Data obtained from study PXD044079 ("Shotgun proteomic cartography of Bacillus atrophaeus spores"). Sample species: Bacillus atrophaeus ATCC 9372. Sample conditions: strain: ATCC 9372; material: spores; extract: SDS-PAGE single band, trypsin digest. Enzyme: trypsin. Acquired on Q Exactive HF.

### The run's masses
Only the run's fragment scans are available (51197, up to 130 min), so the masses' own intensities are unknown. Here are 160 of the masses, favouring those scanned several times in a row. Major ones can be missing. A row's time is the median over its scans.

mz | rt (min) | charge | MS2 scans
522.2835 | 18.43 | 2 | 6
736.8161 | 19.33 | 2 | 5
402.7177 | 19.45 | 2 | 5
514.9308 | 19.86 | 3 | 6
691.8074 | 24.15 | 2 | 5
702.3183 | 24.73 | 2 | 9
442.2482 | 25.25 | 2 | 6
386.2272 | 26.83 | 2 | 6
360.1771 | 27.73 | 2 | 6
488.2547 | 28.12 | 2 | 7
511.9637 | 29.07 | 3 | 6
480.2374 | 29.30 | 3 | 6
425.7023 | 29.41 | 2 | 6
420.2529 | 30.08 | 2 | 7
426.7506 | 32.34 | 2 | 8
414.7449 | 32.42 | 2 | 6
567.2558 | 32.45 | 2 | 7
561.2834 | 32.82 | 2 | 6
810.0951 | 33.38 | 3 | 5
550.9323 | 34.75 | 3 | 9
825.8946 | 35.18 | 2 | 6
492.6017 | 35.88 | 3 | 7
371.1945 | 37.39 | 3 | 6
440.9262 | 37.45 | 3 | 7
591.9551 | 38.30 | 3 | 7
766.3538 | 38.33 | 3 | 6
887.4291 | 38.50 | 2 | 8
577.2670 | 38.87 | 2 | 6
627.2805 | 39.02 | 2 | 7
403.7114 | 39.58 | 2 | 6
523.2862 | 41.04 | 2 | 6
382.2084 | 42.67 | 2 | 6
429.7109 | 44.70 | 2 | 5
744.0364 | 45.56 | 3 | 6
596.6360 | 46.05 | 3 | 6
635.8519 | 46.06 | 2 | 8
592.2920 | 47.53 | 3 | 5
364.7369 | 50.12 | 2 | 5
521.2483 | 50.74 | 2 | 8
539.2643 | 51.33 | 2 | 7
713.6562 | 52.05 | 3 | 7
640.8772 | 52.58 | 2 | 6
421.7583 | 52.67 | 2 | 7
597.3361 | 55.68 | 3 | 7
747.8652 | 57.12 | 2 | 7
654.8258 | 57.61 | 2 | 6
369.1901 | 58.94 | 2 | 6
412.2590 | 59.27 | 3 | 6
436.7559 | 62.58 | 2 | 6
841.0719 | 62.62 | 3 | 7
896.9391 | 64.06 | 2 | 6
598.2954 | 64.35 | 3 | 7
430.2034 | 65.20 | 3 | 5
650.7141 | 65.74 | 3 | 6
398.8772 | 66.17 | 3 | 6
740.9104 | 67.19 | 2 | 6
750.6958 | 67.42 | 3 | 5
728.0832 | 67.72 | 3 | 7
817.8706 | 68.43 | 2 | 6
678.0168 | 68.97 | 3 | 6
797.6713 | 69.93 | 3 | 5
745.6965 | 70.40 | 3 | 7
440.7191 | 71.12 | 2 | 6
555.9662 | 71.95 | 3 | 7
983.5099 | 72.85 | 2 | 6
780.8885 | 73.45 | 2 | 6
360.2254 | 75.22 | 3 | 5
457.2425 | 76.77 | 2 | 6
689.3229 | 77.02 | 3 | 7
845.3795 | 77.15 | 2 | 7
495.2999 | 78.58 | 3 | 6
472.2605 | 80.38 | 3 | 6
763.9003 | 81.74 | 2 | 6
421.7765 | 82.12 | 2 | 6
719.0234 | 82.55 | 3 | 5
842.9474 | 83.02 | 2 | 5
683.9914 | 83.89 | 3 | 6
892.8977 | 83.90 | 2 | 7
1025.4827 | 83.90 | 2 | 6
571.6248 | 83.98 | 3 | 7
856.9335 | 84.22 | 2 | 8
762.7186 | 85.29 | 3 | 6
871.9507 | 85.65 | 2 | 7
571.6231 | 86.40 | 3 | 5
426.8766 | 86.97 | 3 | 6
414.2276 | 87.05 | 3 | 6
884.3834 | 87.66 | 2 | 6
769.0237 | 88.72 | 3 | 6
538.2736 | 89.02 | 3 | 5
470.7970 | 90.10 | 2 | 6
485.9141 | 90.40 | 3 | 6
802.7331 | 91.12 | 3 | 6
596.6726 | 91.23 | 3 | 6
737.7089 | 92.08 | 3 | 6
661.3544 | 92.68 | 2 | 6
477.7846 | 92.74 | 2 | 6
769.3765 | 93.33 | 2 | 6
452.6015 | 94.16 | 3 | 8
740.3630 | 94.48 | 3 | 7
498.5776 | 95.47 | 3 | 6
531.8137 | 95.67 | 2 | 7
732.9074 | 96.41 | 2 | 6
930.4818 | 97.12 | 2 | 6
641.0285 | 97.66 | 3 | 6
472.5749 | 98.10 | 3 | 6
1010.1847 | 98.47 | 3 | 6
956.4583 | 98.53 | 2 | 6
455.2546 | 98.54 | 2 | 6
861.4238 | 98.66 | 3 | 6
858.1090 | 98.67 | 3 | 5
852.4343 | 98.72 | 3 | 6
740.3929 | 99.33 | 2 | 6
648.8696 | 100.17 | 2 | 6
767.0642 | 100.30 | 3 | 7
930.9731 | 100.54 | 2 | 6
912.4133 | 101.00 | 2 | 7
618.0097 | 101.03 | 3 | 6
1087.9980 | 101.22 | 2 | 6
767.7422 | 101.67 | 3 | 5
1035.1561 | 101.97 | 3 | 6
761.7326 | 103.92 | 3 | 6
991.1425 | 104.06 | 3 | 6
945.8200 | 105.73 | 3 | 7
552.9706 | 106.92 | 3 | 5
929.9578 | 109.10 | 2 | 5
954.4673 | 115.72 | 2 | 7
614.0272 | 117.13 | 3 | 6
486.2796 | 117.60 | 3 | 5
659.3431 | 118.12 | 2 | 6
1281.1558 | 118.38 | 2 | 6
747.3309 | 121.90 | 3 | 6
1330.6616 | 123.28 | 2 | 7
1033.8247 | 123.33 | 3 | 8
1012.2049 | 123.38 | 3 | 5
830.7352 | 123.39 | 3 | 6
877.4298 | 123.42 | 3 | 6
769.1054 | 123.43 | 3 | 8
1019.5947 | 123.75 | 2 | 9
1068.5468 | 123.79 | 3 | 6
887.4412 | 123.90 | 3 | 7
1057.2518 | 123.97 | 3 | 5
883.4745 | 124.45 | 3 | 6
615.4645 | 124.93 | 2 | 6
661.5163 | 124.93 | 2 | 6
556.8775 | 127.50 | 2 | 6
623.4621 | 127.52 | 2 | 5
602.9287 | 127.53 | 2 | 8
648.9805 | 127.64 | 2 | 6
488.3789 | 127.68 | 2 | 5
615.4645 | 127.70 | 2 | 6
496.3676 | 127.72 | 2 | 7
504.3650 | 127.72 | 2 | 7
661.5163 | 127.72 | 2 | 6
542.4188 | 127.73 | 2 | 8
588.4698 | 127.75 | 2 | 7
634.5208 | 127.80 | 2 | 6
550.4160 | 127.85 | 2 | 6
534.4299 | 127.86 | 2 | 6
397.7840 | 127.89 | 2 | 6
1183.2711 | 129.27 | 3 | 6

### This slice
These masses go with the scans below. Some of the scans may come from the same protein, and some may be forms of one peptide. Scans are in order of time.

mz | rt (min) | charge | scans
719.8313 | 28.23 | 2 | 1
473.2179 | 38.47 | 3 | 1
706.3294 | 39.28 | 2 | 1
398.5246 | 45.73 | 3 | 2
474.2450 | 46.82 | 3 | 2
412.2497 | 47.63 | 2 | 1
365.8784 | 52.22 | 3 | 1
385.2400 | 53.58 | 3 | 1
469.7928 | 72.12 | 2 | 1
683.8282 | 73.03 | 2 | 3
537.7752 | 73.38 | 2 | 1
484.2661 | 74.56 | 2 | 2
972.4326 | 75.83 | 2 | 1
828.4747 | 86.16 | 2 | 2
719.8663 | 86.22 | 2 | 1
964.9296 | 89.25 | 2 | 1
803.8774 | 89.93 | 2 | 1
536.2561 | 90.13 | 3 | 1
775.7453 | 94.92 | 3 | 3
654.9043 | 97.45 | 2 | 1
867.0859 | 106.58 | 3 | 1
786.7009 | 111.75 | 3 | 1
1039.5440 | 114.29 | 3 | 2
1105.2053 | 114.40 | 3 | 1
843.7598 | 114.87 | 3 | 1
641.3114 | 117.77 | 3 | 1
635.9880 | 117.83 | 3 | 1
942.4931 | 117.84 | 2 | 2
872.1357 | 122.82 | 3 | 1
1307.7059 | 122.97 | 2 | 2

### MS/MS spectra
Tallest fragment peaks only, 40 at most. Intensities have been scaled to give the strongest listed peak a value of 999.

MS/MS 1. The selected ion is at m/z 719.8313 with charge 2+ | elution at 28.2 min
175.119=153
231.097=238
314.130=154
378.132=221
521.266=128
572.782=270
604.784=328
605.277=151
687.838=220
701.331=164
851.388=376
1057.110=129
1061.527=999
Identified fragments: [(851.388, "y7"), (1061.527, "y9"), (604.784, "y10(2+)"), (231.097, "b2"), (378.132, "b3"), (572.782, "y10-CH4SO(2+)")]
Candidate: TEM[+15.9949]PISQDMKDK (90%)

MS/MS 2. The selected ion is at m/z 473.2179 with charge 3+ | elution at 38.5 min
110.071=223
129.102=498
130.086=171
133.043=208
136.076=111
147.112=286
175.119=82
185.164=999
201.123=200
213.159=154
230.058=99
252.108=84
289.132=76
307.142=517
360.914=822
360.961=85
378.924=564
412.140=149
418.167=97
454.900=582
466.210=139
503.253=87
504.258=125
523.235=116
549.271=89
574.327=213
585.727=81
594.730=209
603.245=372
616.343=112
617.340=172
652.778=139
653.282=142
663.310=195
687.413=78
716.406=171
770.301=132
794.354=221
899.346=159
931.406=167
Identified fragments: [(147.112, "y1"), (307.142, "y2"), (549.271, "y4"), (663.310, "y5"), (794.354, "y6"), (931.406, "y7"), (466.210, "y7(2+)"), (523.235, "y8(2+)"), (603.245, "y9(2+)"), (652.778, "y10(2+)"), (213.159, "b2"), (129.102, "y1-H2O"), (130.086, "y1-NH3"), (289.132, "y2-H2O"), (594.730, "y9-NH3(2+)"), (185.164, "a2"), (252.108, "internal-NH"), (412.140, "internal-C[+57.0215]NH"), (110.071, "H immonium"), (133.043, "C(cam) immonium"), (653.282, "y10(2+) 13C")]
Candidate: LVC[+57.0215]NHMNLEC[+57.0215]K (99%)

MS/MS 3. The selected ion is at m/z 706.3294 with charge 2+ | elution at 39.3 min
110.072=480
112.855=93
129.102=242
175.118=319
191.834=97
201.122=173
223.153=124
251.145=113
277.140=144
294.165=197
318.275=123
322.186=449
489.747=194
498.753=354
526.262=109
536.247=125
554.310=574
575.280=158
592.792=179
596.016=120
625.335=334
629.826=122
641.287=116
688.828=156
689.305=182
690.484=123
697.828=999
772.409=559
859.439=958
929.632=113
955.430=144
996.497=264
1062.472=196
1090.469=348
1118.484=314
Identified fragments: [(175.118, "y1"), (322.186, "y2"), (955.430, "y7"), (1118.484, "y8"), (294.165, "b2"), (1090.469, "b8"), (277.140, "b2-NH3"), (1062.472, "a8"), (110.072, "H immonium")]
Candidate: HRYEFNNEFR (90%)
Likely also present: EVSTHSFAPGAGPR, 2+, precursor 706.85. Ions: y7 625.335, b6 641.287, y8 772.409, y9 859.439, y10 996.497

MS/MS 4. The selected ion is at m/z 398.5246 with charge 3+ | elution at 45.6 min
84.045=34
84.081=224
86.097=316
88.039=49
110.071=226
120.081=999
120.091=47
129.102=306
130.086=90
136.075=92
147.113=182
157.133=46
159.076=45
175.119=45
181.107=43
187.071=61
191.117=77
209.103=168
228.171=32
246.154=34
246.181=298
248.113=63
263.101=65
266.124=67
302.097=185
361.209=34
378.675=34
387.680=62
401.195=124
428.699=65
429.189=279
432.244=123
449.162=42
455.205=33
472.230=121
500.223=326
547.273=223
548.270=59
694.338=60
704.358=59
Identified fragments: [(147.113, "y1"), (246.181, "y2"), (361.209, "y3"), (181.107, "y3(2+)"), (432.244, "y4"), (547.273, "y5"), (694.338, "y6"), (209.103, "b2"), (266.124, "b3"), (429.189, "b4"), (500.223, "b5"), (129.102, "y1-H2O"), (130.086, "y1-NH3"), (228.171, "y2-H2O"), (248.113, "b3-H2O"), (401.195, "a4"), (472.230, "a5"), (159.076, "internal-DA-CO"), (187.071, "internal-DA"), (263.101, "internal-FD"), (302.097, "internal-DAD"), (449.162, "internal-FDAD"), (84.081, "K-NH3 immonium"), (88.039, "D immonium"), (110.071, "H immonium"), (120.081, "F immonium"), (136.075, "Y immonium")]
Candidate: HAGYAFDADVK (99%)

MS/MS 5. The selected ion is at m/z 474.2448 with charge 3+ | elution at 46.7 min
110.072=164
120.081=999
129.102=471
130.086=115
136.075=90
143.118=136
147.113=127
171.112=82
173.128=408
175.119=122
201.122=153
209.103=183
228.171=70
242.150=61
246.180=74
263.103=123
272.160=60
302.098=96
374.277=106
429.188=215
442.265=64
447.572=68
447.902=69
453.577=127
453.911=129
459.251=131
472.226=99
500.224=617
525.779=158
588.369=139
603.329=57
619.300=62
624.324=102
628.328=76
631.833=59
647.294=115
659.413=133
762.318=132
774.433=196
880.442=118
Against scan 4, this peptide measures about 227.16 Da heavier. Recurring here: that scan's b2, b4, b5, y1 and y2. Moved by the same mass: that scan's y3 to 588.369 (y5 here), y4 to 659.413 (y6 here), y5 to 774.433 (y7 here).
Identified fragments: [(147.113, "y1"), (246.180, "y2"), (374.277, "y3"), (588.369, "y5"), (659.413, "y6"), (774.433, "y7"), (209.103, "b2"), (429.188, "b4"), (500.224, "b5"), (647.294, "b6"), (762.318, "b7"), (129.102, "y1-H2O"), (130.086, "y1-NH3"), (228.171, "y2-H2O"), (472.226, "a5"), (619.300, "a6"), (263.103, "internal-FD"), (302.098, "internal-DAD"), (442.265, "internal-DVKV"), (110.072, "H immonium"), (120.081, "F immonium"), (136.075, "Y immonium")]
Candidate: HAGYAFDADVKVK (99%)

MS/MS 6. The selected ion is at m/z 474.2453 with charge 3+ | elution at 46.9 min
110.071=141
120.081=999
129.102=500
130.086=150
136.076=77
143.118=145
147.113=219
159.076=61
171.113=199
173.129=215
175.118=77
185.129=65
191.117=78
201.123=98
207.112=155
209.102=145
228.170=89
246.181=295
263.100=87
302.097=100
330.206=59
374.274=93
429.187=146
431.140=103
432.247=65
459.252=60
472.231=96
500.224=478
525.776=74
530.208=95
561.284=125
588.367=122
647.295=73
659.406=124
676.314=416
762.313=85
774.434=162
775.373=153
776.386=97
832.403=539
The same precursor as scan 5 and at about the same time. The peaks in common include that scan's b6, b7, y1, y2, y3, y5, y6 and y7.
Identified fragments: [(147.113, "y1"), (246.181, "y2"), (374.274, "y3"), (588.367, "y5"), (659.406, "y6"), (330.206, "y6(2+)"), (774.434, "y7"), (209.102, "b2"), (429.187, "b4"), (500.224, "b5"), (647.295, "b6"), (762.313, "b7"), (129.102, "y1-H2O"), (130.086, "y1-NH3"), (228.170, "y2-H2O"), (472.231, "a5"), (263.100, "internal-FD"), (302.097, "internal-DAD"), (110.071, "H immonium"), (120.081, "F immonium"), (136.076, "Y immonium")]
Candidate: HAGYAFDADVKVK (99%)

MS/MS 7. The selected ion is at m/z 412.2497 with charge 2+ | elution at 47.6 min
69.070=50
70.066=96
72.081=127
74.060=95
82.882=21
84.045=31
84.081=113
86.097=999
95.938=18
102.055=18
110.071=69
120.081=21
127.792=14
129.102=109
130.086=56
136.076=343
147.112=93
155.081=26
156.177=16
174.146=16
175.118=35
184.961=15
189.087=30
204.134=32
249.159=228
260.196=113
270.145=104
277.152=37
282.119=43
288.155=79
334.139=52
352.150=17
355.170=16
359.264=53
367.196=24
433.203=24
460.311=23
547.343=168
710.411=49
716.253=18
Identified fragments: [(147.112, "y1"), (260.196, "y2"), (359.264, "y3"), (460.311, "y4"), (547.343, "y5"), (710.411, "y6"), (277.152, "b2"), (129.102, "y1-H2O"), (130.086, "y1-NH3"), (249.159, "a2"), (189.087, "internal-ST"), (270.145, "internal-STV-H2O"), (288.155, "internal-STV"), (334.139, "internal-YST-H2O"), (352.150, "internal-YST"), (72.081, "V immonium"), (74.060, "T immonium"), (84.081, "K-NH3 immonium"), (86.097, "L/I immonium"), (136.076, "Y immonium")]
Candidate: IYSTVLK (99%)

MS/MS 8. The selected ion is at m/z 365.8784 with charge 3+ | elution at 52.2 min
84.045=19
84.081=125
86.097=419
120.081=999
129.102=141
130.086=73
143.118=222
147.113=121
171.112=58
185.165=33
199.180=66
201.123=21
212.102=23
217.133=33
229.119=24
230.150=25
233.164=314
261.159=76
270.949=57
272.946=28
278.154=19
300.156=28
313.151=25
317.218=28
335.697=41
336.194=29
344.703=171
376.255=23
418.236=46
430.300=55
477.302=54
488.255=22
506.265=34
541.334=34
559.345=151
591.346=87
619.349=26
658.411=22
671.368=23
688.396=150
Identified fragments: [(147.113, "y1"), (376.255, "y3"), (477.302, "y4"), (591.346, "y5"), (688.396, "y6"), (344.703, "y6(2+)"), (418.236, "y7(2+)"), (261.159, "b2"), (129.102, "y1-H2O"), (130.086, "y1-NH3"), (230.150, "y4-H2O(2+)"), (671.368, "y6-NH3"), (335.697, "y6-H2O(2+)"), (336.194, "y6-NH3(2+)"), (233.164, "a2"), (212.102, "internal-PN"), (313.151, "internal-PNT"), (84.081, "K-NH3 immonium"), (86.097, "L/I immonium"), (120.081, "F immonium")]
Candidate: FLFPNTTKK (99%)
Likely also present: AVELGLK, 2+, precursor 365.23. Ions: b2 171.112, b3 300.156, y3 317.218, y4 430.300, y5 559.345, y6 658.411

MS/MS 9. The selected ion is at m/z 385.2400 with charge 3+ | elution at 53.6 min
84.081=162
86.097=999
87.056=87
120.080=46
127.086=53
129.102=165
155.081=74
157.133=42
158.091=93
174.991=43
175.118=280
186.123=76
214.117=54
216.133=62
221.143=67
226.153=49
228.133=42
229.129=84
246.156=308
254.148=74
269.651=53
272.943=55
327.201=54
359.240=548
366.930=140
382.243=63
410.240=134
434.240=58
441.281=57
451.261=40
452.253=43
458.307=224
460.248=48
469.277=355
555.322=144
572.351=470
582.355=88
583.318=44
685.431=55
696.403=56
Identified fragments: [(175.118, "y1"), (246.156, "y2"), (359.240, "y3"), (458.307, "y4"), (572.351, "y5"), (685.431, "y6"), (441.281, "y8(2+)"), (216.133, "b2"), (469.277, "b5"), (582.355, "b6"), (696.403, "b7"), (158.091, "y1-NH3"), (229.129, "y2-NH3"), (221.143, "y4-NH3(2+)"), (555.322, "y5-NH3"), (451.261, "b5-H2O"), (452.253, "b5-NH3"), (127.086, "internal-GP-CO"), (155.081, "internal-GP"), (186.123, "internal-KG"), (214.117, "internal-NV"), (228.133, "internal-IN"), (254.148, "internal-GPV"), (327.201, "internal-VIN"), (382.243, "internal-KGPV"), (84.081, "K-NH3 immonium"), (86.097, "L/I immonium"), (87.056, "N immonium")]
Candidate: SKGPVINVLAR (98%)

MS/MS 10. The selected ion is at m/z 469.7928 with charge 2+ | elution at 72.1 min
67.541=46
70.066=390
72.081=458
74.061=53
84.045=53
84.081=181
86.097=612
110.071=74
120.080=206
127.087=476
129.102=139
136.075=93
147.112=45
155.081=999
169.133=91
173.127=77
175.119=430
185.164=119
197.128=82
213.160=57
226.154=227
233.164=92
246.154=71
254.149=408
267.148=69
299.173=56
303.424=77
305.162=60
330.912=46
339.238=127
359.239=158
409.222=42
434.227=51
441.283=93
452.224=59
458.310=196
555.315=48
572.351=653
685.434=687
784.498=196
Relative to scan 9, this peptide measures about 215.13 Da lighter. Shared peaks include that scan's y1, y2, y3, y4, y5, y6 and y8(2+). Shifted by that mass: scan 9's b5 to 254.149 (b3 here).
Identified fragments: [(175.119, "y1"), (246.154, "y2"), (359.239, "y3"), (458.310, "y4"), (572.351, "y5"), (685.434, "y6"), (784.498, "y7"), (441.283, "y8(2+)"), (155.081, "b2"), (254.149, "b3"), (127.087, "a2"), (226.154, "a3"), (169.133, "internal-PV-CO"), (185.164, "internal-VI-CO"), (197.128, "internal-PV"), (213.160, "internal-VI"), (70.066, "P immonium"), (72.081, "V immonium"), (86.097, "L/I immonium")]
Candidate: GPVINVLAR (99%)

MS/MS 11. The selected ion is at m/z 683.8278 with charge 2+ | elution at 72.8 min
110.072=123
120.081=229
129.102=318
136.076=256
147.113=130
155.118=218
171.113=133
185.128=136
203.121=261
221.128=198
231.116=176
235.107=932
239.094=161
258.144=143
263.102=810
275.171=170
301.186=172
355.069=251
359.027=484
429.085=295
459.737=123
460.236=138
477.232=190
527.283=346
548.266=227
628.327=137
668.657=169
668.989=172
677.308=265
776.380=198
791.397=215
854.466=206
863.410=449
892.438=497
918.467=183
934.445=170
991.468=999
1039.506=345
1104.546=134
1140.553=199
Identified fragments: [(147.113, "y1"), (275.171, "y2"), (477.232, "y4"), (548.266, "y5"), (677.308, "y6"), (776.380, "y7"), (863.410, "y8"), (934.445, "y9"), (991.468, "y10"), (1104.546, "y11"), (263.102, "b2"), (129.102, "y1-H2O"), (258.144, "y2-NH3"), (235.107, "a2"), (171.113, "internal-IG"), (120.081, "F immonium")]
Candidate: DFIGASVEASDQK (99%)

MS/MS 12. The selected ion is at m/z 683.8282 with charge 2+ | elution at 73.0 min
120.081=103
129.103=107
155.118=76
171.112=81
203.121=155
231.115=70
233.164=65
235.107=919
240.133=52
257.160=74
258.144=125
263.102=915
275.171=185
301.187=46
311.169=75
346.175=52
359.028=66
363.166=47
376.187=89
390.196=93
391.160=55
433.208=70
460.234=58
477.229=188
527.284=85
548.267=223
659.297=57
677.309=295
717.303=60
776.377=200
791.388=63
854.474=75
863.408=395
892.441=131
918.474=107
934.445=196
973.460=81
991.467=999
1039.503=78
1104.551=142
Same precursor as scan 11 and at about the same time. The peaks in common include scan 11's y4, y5, y6, y7, y8, y9, y10 and y11.
Identified fragments: [(275.171, "y2"), (390.196, "y3"), (477.229, "y4"), (548.267, "y5"), (677.309, "y6"), (776.377, "y7"), (863.408, "y8"), (934.445, "y9"), (991.467, "y10"), (1104.551, "y11"), (263.102, "b2"), (376.187, "b3"), (433.208, "b4"), (129.103, "y1-H2O"), (257.160, "y2-H2O"), (258.144, "y2-NH3"), (659.297, "y6-H2O"), (973.460, "y10-H2O"), (235.107, "a2"), (171.112, "internal-IG"), (120.081, "F immonium")]
Candidate: DFIGASVEASDQK (99%)

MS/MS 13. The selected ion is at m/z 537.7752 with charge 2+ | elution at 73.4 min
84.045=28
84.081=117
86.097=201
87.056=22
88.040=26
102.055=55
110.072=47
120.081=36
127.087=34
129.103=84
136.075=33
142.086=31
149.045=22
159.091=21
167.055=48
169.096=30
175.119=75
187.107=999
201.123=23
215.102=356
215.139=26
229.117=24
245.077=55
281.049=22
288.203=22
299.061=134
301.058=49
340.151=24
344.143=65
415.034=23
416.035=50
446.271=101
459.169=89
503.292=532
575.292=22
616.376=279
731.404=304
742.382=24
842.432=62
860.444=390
Identified fragments: [(175.119, "y1"), (288.203, "y2"), (446.271, "y4"), (503.292, "y5"), (616.376, "y6"), (731.404, "y7"), (860.444, "y8"), (215.102, "b2"), (344.143, "b3"), (459.169, "b4"), (842.432, "y8-H2O"), (88.040, "a1"), (187.107, "a2"), (201.123, "internal-VE-CO"), (215.139, "internal-TL"), (229.117, "internal-VE"), (245.077, "internal-ED"), (84.045, "E-H2O immonium"), (86.097, "L/I immonium"), (102.055, "E immonium")]
Candidate: DVEDLGGTLR (99%)

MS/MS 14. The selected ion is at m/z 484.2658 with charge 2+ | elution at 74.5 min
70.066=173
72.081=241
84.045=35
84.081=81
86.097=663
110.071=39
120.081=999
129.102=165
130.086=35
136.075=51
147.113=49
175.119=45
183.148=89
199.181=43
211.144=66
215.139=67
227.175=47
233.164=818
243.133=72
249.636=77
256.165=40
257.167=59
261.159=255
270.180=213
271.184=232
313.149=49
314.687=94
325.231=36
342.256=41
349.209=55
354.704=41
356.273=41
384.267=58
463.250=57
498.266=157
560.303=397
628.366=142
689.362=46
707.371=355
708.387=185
Compared with scan 8, this peptide measures about 128.10 Da lighter. Recurring here: that scan's b2 and y1. Moved by the same mass: that scan's y4 to 349.209 (y3 here), y5 to 463.250 (y4 here), y6 to 560.303 (y5 here).
Identified fragments: [(147.113, "y1"), (349.209, "y3"), (463.250, "y4"), (560.303, "y5"), (707.371, "y6"), (261.159, "b2"), (129.102, "y1-H2O"), (130.086, "y1-NH3"), (689.362, "y6-H2O"), (233.164, "a2"), (313.149, "internal-PNT"), (70.066, "P immonium"), (84.081, "K-NH3 immonium"), (86.097, "L/I immonium"), (120.081, "F immonium")]
Candidate: FLFPNTTK (99%)

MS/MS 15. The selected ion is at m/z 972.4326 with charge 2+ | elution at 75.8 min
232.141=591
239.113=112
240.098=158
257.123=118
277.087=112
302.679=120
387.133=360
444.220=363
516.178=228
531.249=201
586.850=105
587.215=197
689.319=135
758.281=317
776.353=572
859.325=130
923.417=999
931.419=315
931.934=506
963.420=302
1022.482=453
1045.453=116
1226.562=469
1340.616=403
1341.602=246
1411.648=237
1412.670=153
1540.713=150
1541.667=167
Identified fragments: [(232.141, "y2"), (444.220, "y4"), (531.249, "y5"), (689.319, "y7"), (776.353, "y8"), (923.417, "y9"), (1022.482, "y10"), (1226.562, "y12"), (1340.616, "y13"), (1411.648, "y14"), (1540.713, "y15"), (257.123, "b2"), (239.113, "b2-H2O"), (240.098, "b2-NH3"), (387.133, "b3-NH3"), (516.178, "b4-NH3"), (587.215, "b5-NH3"), (758.281, "b7-NH3"), (963.420, "precursor-H2O(2+)")]
Candidate: QQM[+15.9949]EANGFVFSGTSPDGR (99%)

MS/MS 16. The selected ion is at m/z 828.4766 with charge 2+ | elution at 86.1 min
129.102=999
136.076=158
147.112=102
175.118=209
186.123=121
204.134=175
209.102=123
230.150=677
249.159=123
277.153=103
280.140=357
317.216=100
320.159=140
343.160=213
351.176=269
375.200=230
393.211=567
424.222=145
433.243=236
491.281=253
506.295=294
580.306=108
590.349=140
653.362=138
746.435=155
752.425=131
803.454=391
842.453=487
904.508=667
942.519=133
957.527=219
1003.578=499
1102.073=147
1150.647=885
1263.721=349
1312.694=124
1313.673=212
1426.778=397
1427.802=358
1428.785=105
Identified fragments: [(147.112, "y1"), (204.134, "y2"), (317.216, "y3"), (491.281, "y5"), (590.349, "y6"), (746.435, "y8"), (803.454, "y9"), (904.508, "y10"), (1003.578, "y11"), (1150.647, "y12"), (1263.721, "y13"), (1426.778, "y14"), (230.150, "b2"), (393.211, "b3"), (506.295, "b4"), (653.362, "b5"), (752.425, "b6"), (129.102, "y1-H2O"), (186.123, "y2-H2O"), (375.200, "b3-H2O"), (249.159, "internal-YI-CO"), (277.153, "internal-YI"), (424.222, "internal-YIF"), (136.076, "Y immonium")]
Candidate: TKYIFVTGGVVSSLGK (90%)

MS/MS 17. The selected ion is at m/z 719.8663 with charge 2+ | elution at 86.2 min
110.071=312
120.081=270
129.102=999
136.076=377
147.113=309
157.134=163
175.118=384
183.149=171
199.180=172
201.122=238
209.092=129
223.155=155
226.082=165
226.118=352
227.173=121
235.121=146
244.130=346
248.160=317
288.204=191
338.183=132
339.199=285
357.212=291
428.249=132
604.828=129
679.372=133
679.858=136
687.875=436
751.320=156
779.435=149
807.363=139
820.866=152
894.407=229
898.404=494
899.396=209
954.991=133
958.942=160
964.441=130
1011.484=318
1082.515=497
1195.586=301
Identified fragments: [(147.113, "y1"), (248.160, "y2"), (751.320, "y6"), (898.404, "y7"), (1011.484, "y8"), (1082.515, "y9"), (1195.586, "y10"), (244.130, "b2"), (357.212, "b3"), (428.249, "b4"), (129.102, "y1-H2O"), (226.118, "b2-H2O"), (339.199, "b3-H2O"), (120.081, "F immonium")]
Candidate: DKIALFC[+57.0215]DIDTK (99%)

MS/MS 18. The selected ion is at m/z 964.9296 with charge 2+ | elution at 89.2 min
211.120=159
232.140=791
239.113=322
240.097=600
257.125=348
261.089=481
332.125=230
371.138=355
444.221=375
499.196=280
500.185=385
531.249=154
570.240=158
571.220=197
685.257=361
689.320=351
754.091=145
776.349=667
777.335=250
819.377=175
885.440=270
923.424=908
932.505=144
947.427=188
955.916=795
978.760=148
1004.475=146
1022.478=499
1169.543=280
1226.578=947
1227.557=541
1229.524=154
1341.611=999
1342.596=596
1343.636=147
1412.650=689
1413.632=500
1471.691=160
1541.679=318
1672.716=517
Compared with scan 15, the neutral mass is about 15.01 Da lighter. Recurring here: scan 15's y2, y4, y5, y7, y8, y9, y10 and y12.
Identified fragments: [(232.140, "y2"), (444.221, "y4"), (531.249, "y5"), (689.320, "y7"), (776.349, "y8"), (923.424, "y9"), (1022.478, "y10"), (1169.543, "y11"), (1226.578, "y12"), (1341.611, "y13"), (1412.650, "y14"), (1541.679, "y15"), (1672.716, "y16"), (257.125, "b2"), (1004.475, "y10-H2O"), (239.113, "b2-H2O"), (240.097, "b2-NH3"), (371.138, "b3-NH3"), (499.196, "b4-H2O"), (500.185, "b4-NH3"), (570.240, "b5-H2O"), (571.220, "b5-NH3"), (685.257, "b6-H2O"), (955.916, "precursor-H2O(2+)"), (261.089, "internal-ME"), (332.125, "internal-MEA")]
Candidate: QQMEAN[+0.9840]GFVFSGTSPDGR (95%)

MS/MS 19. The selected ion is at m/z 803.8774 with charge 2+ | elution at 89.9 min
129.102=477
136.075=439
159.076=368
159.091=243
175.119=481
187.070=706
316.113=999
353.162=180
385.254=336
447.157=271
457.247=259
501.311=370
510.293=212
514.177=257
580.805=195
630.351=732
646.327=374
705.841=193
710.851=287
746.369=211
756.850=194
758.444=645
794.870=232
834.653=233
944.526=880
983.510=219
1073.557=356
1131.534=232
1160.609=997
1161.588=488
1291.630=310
Identified fragments: [(175.119, "y1"), (501.311, "y4"), (630.351, "y5"), (758.444, "y6"), (944.526, "y7"), (1073.557, "y8"), (1160.609, "y9"), (580.805, "y9(2+)"), (1291.630, "y10"), (646.327, "y10(2+)"), (710.851, "y11(2+)"), (746.369, "y12(2+)"), (187.070, "b2"), (316.113, "b3"), (447.157, "b4"), (159.076, "a2"), (794.870, "precursor-H2O(2+)"), (159.091, "W immonium")]
Candidate: DAEMSEWKELVNR (99%)

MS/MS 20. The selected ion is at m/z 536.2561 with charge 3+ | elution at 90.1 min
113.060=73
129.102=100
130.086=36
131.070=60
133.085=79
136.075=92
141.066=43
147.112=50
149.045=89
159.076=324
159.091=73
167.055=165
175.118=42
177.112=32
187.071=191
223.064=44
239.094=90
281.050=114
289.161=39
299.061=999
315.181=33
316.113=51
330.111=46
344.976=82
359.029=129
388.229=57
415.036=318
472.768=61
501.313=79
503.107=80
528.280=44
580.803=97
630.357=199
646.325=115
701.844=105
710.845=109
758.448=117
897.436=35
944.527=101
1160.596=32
The same neutral mass as scan 19, at another charge and at about the same time. Shared peaks include that scan's y4, y5, y6, y7, y9, y9(2+), y10(2+) and y11(2+).
Identified fragments: [(175.118, "y1"), (289.161, "y2"), (388.229, "y3"), (501.313, "y4"), (630.357, "y5"), (758.448, "y6"), (944.527, "y7"), (472.768, "y7(2+)"), (1160.596, "y9"), (580.803, "y9(2+)"), (646.325, "y10(2+)"), (710.845, "y11(2+)"), (187.071, "b2"), (316.113, "b3"), (528.280, "y8-H2O(2+)"), (701.844, "y11-H2O(2+)"), (159.076, "a2"), (159.091, "W immonium")]
Candidate: DAEMSEWKELVNR (99%)

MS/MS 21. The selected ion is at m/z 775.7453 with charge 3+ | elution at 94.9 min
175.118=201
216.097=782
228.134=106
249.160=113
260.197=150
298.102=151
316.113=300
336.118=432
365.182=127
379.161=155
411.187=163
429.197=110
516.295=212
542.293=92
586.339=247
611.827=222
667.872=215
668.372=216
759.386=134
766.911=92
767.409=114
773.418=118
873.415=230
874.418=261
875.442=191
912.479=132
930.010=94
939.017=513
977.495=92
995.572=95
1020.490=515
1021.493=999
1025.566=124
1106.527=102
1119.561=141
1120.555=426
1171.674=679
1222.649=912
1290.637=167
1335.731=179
Identified fragments: [(175.118, "y1"), (875.442, "y7"), (1222.649, "y10"), (611.827, "y10(2+)"), (1335.731, "y11"), (668.372, "y11(2+)"), (939.017, "y17(2+)"), (336.118, "b3"), (773.418, "y13-NH3(2+)"), (930.010, "y17-H2O(2+)"), (873.415, "b9-H2O"), (767.409, "b15-H2O(2+)"), (216.097, "internal-GGT"), (228.134, "internal-LGG")]
Candidate: GDYLGGTVQVIPHITNELKDR (90%)
Likely also present: EGELVFNNEPIMR, 2+, precursor 774.38. Ions: b3 316.113, b4 429.197, y4 516.295, y8 1020.490, y9 1119.561

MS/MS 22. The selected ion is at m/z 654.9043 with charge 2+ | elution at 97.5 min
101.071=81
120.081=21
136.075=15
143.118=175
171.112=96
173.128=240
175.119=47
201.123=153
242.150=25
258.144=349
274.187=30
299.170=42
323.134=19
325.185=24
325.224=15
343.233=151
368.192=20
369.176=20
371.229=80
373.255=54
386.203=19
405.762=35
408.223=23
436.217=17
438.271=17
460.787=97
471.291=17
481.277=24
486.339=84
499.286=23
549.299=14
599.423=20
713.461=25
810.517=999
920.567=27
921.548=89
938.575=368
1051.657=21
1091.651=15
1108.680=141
Identified fragments: [(175.119, "y1"), (274.187, "y2"), (373.255, "y3"), (486.339, "y4"), (599.423, "y5"), (713.461, "y6"), (810.517, "y7"), (405.762, "y7(2+)"), (938.575, "y8"), (1051.657, "y9"), (1108.680, "y10"), (201.123, "b2"), (258.144, "b3"), (371.229, "b4"), (499.286, "b5"), (921.548, "y8-NH3"), (1091.651, "y10-NH3"), (481.277, "b5-H2O"), (173.128, "a2"), (343.233, "a4"), (471.291, "a5"), (143.118, "internal-LG-CO"), (171.112, "internal-LG"), (242.150, "internal-IQ"), (299.170, "internal-GIQ"), (325.185, "internal-PNI"), (438.271, "internal-PNII"), (101.071, "Q immonium")]
Candidate: SLGIQPNIIVVR (99%)

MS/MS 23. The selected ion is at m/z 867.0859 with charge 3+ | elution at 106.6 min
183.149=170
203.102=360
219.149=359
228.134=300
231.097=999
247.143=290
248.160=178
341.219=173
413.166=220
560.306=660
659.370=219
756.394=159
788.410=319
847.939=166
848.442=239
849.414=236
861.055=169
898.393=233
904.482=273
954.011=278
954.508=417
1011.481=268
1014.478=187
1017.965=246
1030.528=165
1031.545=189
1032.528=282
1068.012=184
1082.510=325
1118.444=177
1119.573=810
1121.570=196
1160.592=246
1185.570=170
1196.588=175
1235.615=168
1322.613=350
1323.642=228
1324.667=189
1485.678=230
Relative to scan 17, this peptide measures about 1160.52 Da heavier. Recurring here: that scan's y2, y7, y8 and y9.
Identified fragments: [(248.160, "y2"), (898.393, "y7"), (1011.481, "y8"), (1082.510, "y9"), (1014.478, "y17(2+)"), (1119.573, "y19(2+)"), (231.097, "b2"), (203.102, "a2")]
Candidate: TEMPISQDMKDKIALFC[+57.0215]DIDTK (90%)

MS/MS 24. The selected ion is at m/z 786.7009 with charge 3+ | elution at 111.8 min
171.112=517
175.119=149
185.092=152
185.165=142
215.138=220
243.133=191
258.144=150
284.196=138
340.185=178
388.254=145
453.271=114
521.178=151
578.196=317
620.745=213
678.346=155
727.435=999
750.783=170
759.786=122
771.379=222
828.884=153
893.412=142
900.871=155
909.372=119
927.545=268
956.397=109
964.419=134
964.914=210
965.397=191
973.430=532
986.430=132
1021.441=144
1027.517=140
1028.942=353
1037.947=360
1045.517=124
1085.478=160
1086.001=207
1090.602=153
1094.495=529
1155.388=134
Identified fragments: [(388.254, "y3"), (727.435, "y6"), (927.545, "y8"), (1090.602, "y9"), (771.379, "y13(2+)"), (828.884, "y14(2+)"), (893.412, "y15(2+)"), (973.430, "y16(2+)"), (1037.947, "y17(2+)"), (1094.495, "y18(2+)"), (171.112, "b2"), (284.196, "b3"), (1155.388, "b10"), (258.144, "y2-NH3"), (964.419, "y16-H2O(2+)"), (964.914, "y16-NH3(2+)"), (1028.942, "y17-H2O(2+)"), (1085.478, "y18-H2O(2+)"), (215.138, "internal-IE-CO"), (243.133, "internal-IE"), (340.185, "internal-PLE"), (453.271, "internal-IPLE")]
Candidate: AVIEC[+57.0215]EDADNLYSIPLELQK plus a calcium ion in place of two protons (+37.947 Da), site not determined (90%)

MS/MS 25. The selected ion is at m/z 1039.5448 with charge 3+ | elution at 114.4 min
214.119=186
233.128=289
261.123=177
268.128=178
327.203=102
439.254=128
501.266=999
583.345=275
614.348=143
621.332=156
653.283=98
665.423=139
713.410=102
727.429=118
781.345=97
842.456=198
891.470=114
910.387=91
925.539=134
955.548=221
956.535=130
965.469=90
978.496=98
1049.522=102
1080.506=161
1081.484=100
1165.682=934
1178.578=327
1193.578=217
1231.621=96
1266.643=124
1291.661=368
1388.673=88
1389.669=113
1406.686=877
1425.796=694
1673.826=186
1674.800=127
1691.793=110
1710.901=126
Identified fragments: [(501.266, "y4"), (614.348, "y5"), (727.429, "y6"), (842.456, "y7"), (955.548, "y8"), (1165.682, "y10"), (583.345, "y10(2+)"), (1425.796, "y12"), (713.410, "y12(2+)"), (1710.901, "y15"), (214.119, "b2"), (327.203, "b3"), (891.470, "b9"), (978.496, "b10"), (1049.522, "b11"), (1178.578, "b12"), (1291.661, "b13"), (1406.686, "b14"), (1691.793, "b17"), (1388.673, "b14-H2O"), (1389.669, "b14-NH3"), (1673.826, "b17-H2O"), (1674.800, "b17-NH3"), (233.128, "internal-PY-CO"), (261.123, "internal-PY"), (439.254, "internal-PIID"), (665.423, "internal-PIIDLL")]
Candidate: NVLGLEGAHSAEIDPSTPYPIIDLLPEQK (99%)

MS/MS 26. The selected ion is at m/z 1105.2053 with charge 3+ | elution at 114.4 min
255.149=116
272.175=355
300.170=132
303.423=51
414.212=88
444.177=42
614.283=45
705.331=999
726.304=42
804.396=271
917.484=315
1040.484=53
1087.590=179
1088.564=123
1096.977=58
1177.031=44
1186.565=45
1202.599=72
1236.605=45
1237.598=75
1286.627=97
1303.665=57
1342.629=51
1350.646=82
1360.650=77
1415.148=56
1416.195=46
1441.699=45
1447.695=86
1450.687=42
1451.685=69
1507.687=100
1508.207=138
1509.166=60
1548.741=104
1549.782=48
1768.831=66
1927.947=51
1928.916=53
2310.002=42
Identified fragments: [(705.331, "y7"), (804.396, "y8"), (917.484, "y9"), (1087.590, "y11"), (1202.599, "y12"), (1303.665, "y13"), (1447.695, "y15"), (1548.741, "y16"), (1927.947, "y19"), (1236.605, "y24(2+)"), (1350.646, "y26(2+)"), (1450.687, "y28(2+)"), (300.170, "b2"), (414.212, "b3"), (614.283, "b5"), (1286.627, "y13-NH3"), (1441.699, "y28-H2O(2+)"), (726.304, "b6-NH3"), (272.175, "a2")]
Candidate: WINAEEVTESNIHELTSGTDGIIVPGGFGDR (90%)

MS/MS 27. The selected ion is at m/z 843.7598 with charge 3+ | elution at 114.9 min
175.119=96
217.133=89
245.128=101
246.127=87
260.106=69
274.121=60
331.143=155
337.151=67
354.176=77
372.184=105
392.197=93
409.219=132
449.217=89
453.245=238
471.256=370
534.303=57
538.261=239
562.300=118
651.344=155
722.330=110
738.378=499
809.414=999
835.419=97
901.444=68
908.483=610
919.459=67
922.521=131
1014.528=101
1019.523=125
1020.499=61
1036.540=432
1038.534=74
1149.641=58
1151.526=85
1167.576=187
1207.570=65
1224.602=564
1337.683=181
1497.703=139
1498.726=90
Identified fragments: [(175.119, "y1"), (409.219, "y3"), (538.261, "y4"), (651.344, "y5"), (738.378, "y6"), (809.414, "y7"), (908.483, "y8"), (1036.540, "y9"), (1167.576, "y10"), (1224.602, "y11"), (1337.683, "y12"), (1497.703, "y13"), (372.184, "b3"), (471.256, "b4"), (919.459, "b8"), (1207.570, "y11-NH3"), (354.176, "b3-H2O"), (453.245, "b4-H2O"), (217.133, "internal-PF-CO"), (245.128, "internal-PF"), (246.127, "internal-IC[+57.0215]-CO"), (260.106, "internal-MQ"), (274.121, "internal-IC[+57.0215]"), (331.143, "internal-GIC[+57.0215]"), (392.197, "internal-PFF"), (449.217, "internal-PFFG"), (562.300, "internal-PFFGI"), (722.330, "internal-PFFGIC[+57.0215]")]
Candidate: ENKVPFFGIC[+57.0215]LGMQVASIEYAR (99%)

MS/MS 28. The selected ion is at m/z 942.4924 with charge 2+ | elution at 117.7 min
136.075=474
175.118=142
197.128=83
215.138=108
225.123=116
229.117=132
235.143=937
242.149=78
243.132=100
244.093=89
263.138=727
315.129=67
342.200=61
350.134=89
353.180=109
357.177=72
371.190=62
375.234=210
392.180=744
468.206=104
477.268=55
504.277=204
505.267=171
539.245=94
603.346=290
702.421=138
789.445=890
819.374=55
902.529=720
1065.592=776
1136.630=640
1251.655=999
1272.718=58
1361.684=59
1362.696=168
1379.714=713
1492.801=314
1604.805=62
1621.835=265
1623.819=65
Identified fragments: [(175.118, "y1"), (375.234, "y3"), (504.277, "y4"), (603.346, "y5"), (789.445, "y7"), (902.529, "y8"), (1065.592, "y9"), (1136.630, "y10"), (1251.655, "y11"), (1379.714, "y12"), (1492.801, "y13"), (1621.835, "y14"), (263.138, "b2"), (392.180, "b3"), (505.267, "b4"), (1604.805, "y14-NH3"), (1362.696, "b12-H2O"), (235.143, "a2"), (477.268, "a4"), (215.138, "internal-EL-CO"), (225.123, "internal-EL-H2O"), (229.117, "internal-VE"), (242.149, "internal-LQ"), (243.132, "internal-EL"), (244.093, "internal-QD"), (315.129, "internal-QDA"), (342.200, "internal-VEL"), (350.134, "internal-DAY"), (353.180, "internal-ELQ-H2O"), (357.177, "internal-LQD"), (371.190, "internal-ELQ"), (136.075, "Y immonium")]
Candidate: YVELQDAYISVVESLR (99%)

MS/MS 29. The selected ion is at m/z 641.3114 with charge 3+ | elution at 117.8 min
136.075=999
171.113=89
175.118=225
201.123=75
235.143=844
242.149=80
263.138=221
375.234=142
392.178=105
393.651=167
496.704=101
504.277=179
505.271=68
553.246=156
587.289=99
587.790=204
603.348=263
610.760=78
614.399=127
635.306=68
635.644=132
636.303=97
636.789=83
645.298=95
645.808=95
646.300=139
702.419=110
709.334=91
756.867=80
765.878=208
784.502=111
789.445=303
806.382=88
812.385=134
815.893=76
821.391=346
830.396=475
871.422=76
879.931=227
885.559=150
Compared with scan 28, this peptide measures about 37.94 Da heavier. Recurring here: scan 28's b2, b3, b4, y1, y3, y4, y5 and y7.
Identified fragments: [(175.118, "y1"), (375.234, "y3"), (504.277, "y4"), (603.348, "y5"), (702.419, "y6"), (789.445, "y7"), (645.298, "y11(2+)"), (709.334, "y12(2+)"), (765.878, "y13(2+)"), (830.396, "y14(2+)"), (879.931, "y15(2+)"), (263.138, "b2"), (392.178, "b3"), (505.271, "b4"), (636.303, "y11-H2O(2+)"), (636.789, "y11-NH3(2+)"), (756.867, "y13-H2O(2+)"), (821.391, "y14-H2O(2+)"), (871.422, "y15-NH3(2+)"), (235.143, "a2"), (635.306, "precursor-H2O(3+)"), (201.123, "internal-IS"), (242.149, "internal-LQ"), (136.075, "Y immonium"), (635.644, "precursor-H2O(3+) 13C")]
Candidate: YVELQDAYISVVESLR with a calcium ion in place of two protons (+37.947 Da) (unlocalised) (90%)

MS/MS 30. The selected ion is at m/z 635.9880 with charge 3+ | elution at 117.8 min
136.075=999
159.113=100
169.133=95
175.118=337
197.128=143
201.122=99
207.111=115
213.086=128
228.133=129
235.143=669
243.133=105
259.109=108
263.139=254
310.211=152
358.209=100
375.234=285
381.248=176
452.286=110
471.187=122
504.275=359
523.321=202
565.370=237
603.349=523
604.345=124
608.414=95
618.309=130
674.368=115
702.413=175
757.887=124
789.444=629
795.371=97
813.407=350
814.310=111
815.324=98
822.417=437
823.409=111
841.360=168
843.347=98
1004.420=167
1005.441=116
Compared with scan 28, the neutral mass is about 21.97 Da heavier. Recurring here: scan 28's b2, y1, y3, y4, y5 and y7.
Identified fragments: [(175.118, "y1"), (375.234, "y3"), (504.275, "y4"), (603.349, "y5"), (702.413, "y6"), (789.444, "y7"), (757.887, "y13(2+)"), (822.417, "y14(2+)"), (263.139, "b2"), (841.360, "b7"), (1004.420, "b8"), (358.209, "y3-NH3"), (813.407, "y14-H2O(2+)"), (235.143, "a2"), (201.122, "internal-IS"), (243.133, "internal-EL"), (136.075, "Y immonium")]
Candidate: YVELQDAYISVVESLR and a sodium ion in place of a proton (+21.982 Da), position not fixed by the fragments (90%)

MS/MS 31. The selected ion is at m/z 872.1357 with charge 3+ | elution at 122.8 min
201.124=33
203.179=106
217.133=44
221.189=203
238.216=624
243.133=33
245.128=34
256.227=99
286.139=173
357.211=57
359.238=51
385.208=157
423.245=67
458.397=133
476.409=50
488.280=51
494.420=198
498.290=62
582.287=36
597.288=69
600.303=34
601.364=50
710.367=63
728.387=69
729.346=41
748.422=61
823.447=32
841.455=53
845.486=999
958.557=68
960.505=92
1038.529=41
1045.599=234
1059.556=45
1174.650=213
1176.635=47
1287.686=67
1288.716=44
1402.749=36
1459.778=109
Identified fragments: [(359.238, "y3"), (488.280, "y4"), (601.364, "y5"), (748.422, "y6"), (845.486, "y7"), (423.245, "y7(2+)"), (958.557, "y8"), (1045.599, "y9"), (1174.650, "y10"), (1402.749, "y12"), (1459.778, "y13"), (286.139, "b3"), (385.208, "b4"), (498.290, "b5"), (728.387, "b7"), (841.455, "b8"), (710.367, "b7-H2O"), (823.447, "b8-H2O"), (1038.529, "b11-H2O"), (357.211, "a4"), (201.124, "internal-TV"), (217.133, "internal-PF-CO"), (243.133, "internal-EI"), (245.128, "internal-PF")]
Candidate: ADVVITEIGGTVGDIESLPFLEAIR (99%)

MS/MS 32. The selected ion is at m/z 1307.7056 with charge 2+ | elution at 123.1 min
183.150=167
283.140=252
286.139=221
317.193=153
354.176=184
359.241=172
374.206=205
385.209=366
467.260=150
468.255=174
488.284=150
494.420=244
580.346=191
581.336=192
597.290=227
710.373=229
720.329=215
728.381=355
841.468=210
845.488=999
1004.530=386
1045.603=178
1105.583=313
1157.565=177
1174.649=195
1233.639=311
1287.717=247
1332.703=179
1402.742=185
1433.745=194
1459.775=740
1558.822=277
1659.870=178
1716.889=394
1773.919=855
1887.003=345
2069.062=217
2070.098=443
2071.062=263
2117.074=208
The same neutral mass as scan 31, in a different charge state and at about the same time. The peaks in common include scan 31's b8, y3, y4, y7, y9, y10, y12 and y13.
Identified fragments: [(359.241, "y3"), (488.284, "y4"), (845.488, "y7"), (1045.603, "y9"), (1174.649, "y10"), (1287.717, "y11"), (1402.742, "y12"), (1459.775, "y13"), (1558.822, "y14"), (1659.870, "y15"), (1716.889, "y16"), (1773.919, "y17"), (1887.003, "y18"), (2117.074, "y20"), (286.139, "b3"), (385.209, "b4"), (728.381, "b7"), (841.468, "b8"), (581.336, "b6-H2O"), (710.373, "b7-H2O")]
Candidate: ADVVITEIGGTVGDIESLPFLEAIR (99%)

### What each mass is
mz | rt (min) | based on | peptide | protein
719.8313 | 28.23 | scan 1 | TEM[+15.9949]PISQDMKDK | pyrG
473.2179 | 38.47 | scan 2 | LVC[+57.0215]NHMNLEC[+57.0215]K | pyrG
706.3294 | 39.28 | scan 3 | HRYEFNNEFR | pyrG
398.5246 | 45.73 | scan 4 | HAGYAFDADVK | pyrG
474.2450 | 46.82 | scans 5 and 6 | HAGYAFDADVKVK | pyrG
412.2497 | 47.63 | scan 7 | IYSTVLK | pyrG
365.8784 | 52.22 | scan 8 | FLFPNTTKK | Oligoribonuclease (NanoRNAse), 3',5'-bisphosphate nucleotidase (A0ABM5M057)
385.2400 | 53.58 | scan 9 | SKGPVINVLAR | Oligoribonuclease (NanoRNAse), 3',5'-bisphosphate nucleotidase (A0ABM5M057)
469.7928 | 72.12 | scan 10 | GPVINVLAR | Oligoribonuclease (NanoRNAse), 3',5'-bisphosphate nucleotidase (A0ABM5M057)
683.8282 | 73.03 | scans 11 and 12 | DFIGASVEASDQK | pyrG
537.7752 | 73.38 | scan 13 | DVEDLGGTLR | pyrG
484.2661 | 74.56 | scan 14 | FLFPNTTK | Oligoribonuclease (NanoRNAse), 3',5'-bisphosphate nucleotidase (A0ABM5M057)
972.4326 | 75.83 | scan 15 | QQM[+15.9949]EANGFVFSGTSPDGR | pyrG
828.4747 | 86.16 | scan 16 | TKYIFVTGGVVSSLGK | pyrG
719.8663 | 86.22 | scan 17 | DKIALFC[+57.0215]DIDTK | pyrG
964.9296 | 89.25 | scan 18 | QQMEAN[+0.9840]GFVFSGTSPDGR | pyrG
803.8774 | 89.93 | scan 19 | DAEMSEWKELVNR | pyrG
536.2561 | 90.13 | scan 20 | DAEMSEWKELVNR | pyrG
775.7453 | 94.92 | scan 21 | GDYLGGTVQVIPHITNELKDR | pyrG
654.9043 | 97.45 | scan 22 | SLGIQPNIIVVR | pyrG
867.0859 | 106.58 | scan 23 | TEMPISQDMKDKIALFC[+57.0215]DIDTK | pyrG
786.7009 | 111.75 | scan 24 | AVIEC[+57.0215]EDADNLYSIPLELQK and a calcium ion in place of two protons (+37.947 Da), position not fixed by the fragments | pyrG
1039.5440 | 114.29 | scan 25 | NVLGLEGAHSAEIDPSTPYPIIDLLPEQK | pyrG
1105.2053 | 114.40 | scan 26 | WINAEEVTESNIHELTSGTDGIIVPGGFGDR | pyrG
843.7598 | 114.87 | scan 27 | ENKVPFFGIC[+57.0215]LGMQVASIEYAR | pyrG
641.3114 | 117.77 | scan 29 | YVELQDAYISVVESLR plus a calcium ion in place of two protons (+37.947 Da), site not determined | pyrG
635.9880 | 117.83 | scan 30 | YVELQDAYISVVESLR + a sodium ion in place of a proton (+21.982 Da) (site open) | pyrG
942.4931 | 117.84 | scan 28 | YVELQDAYISVVESLR | pyrG
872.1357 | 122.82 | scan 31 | ADVVITEIGGTVGDIESLPFLEAIR | pyrG
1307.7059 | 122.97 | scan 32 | ADVVITEIGGTVGDIESLPFLEAIR | pyrG

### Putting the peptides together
- Scans 1, 2, 3, 4, 5, 6, 7, 11, 12, 13, 15, 16, 17, 18, 19, 20, 21, 22, 23, 24, 25, 26, 27, 28, 29, 30, 31 and 32: 21 peptides of CTP synthase (pyrG, A0ABN3ZDM4). These scans cover residues 2-17, 94-100, 105-125, 135-159, 201-254, 260-283, 299-358, 372-432, 461-488 and 523-535 of its 535 residues.
- Scans 8, 9, 10 and 14: 4 peptides of Oligoribonuclease (NanoRNAse), 3',5'-bisphosphate nucleotidase (BATR1942_12420, A0ABM5M057). These scans cover residues 160-168 and 267-277 of its 313 residues.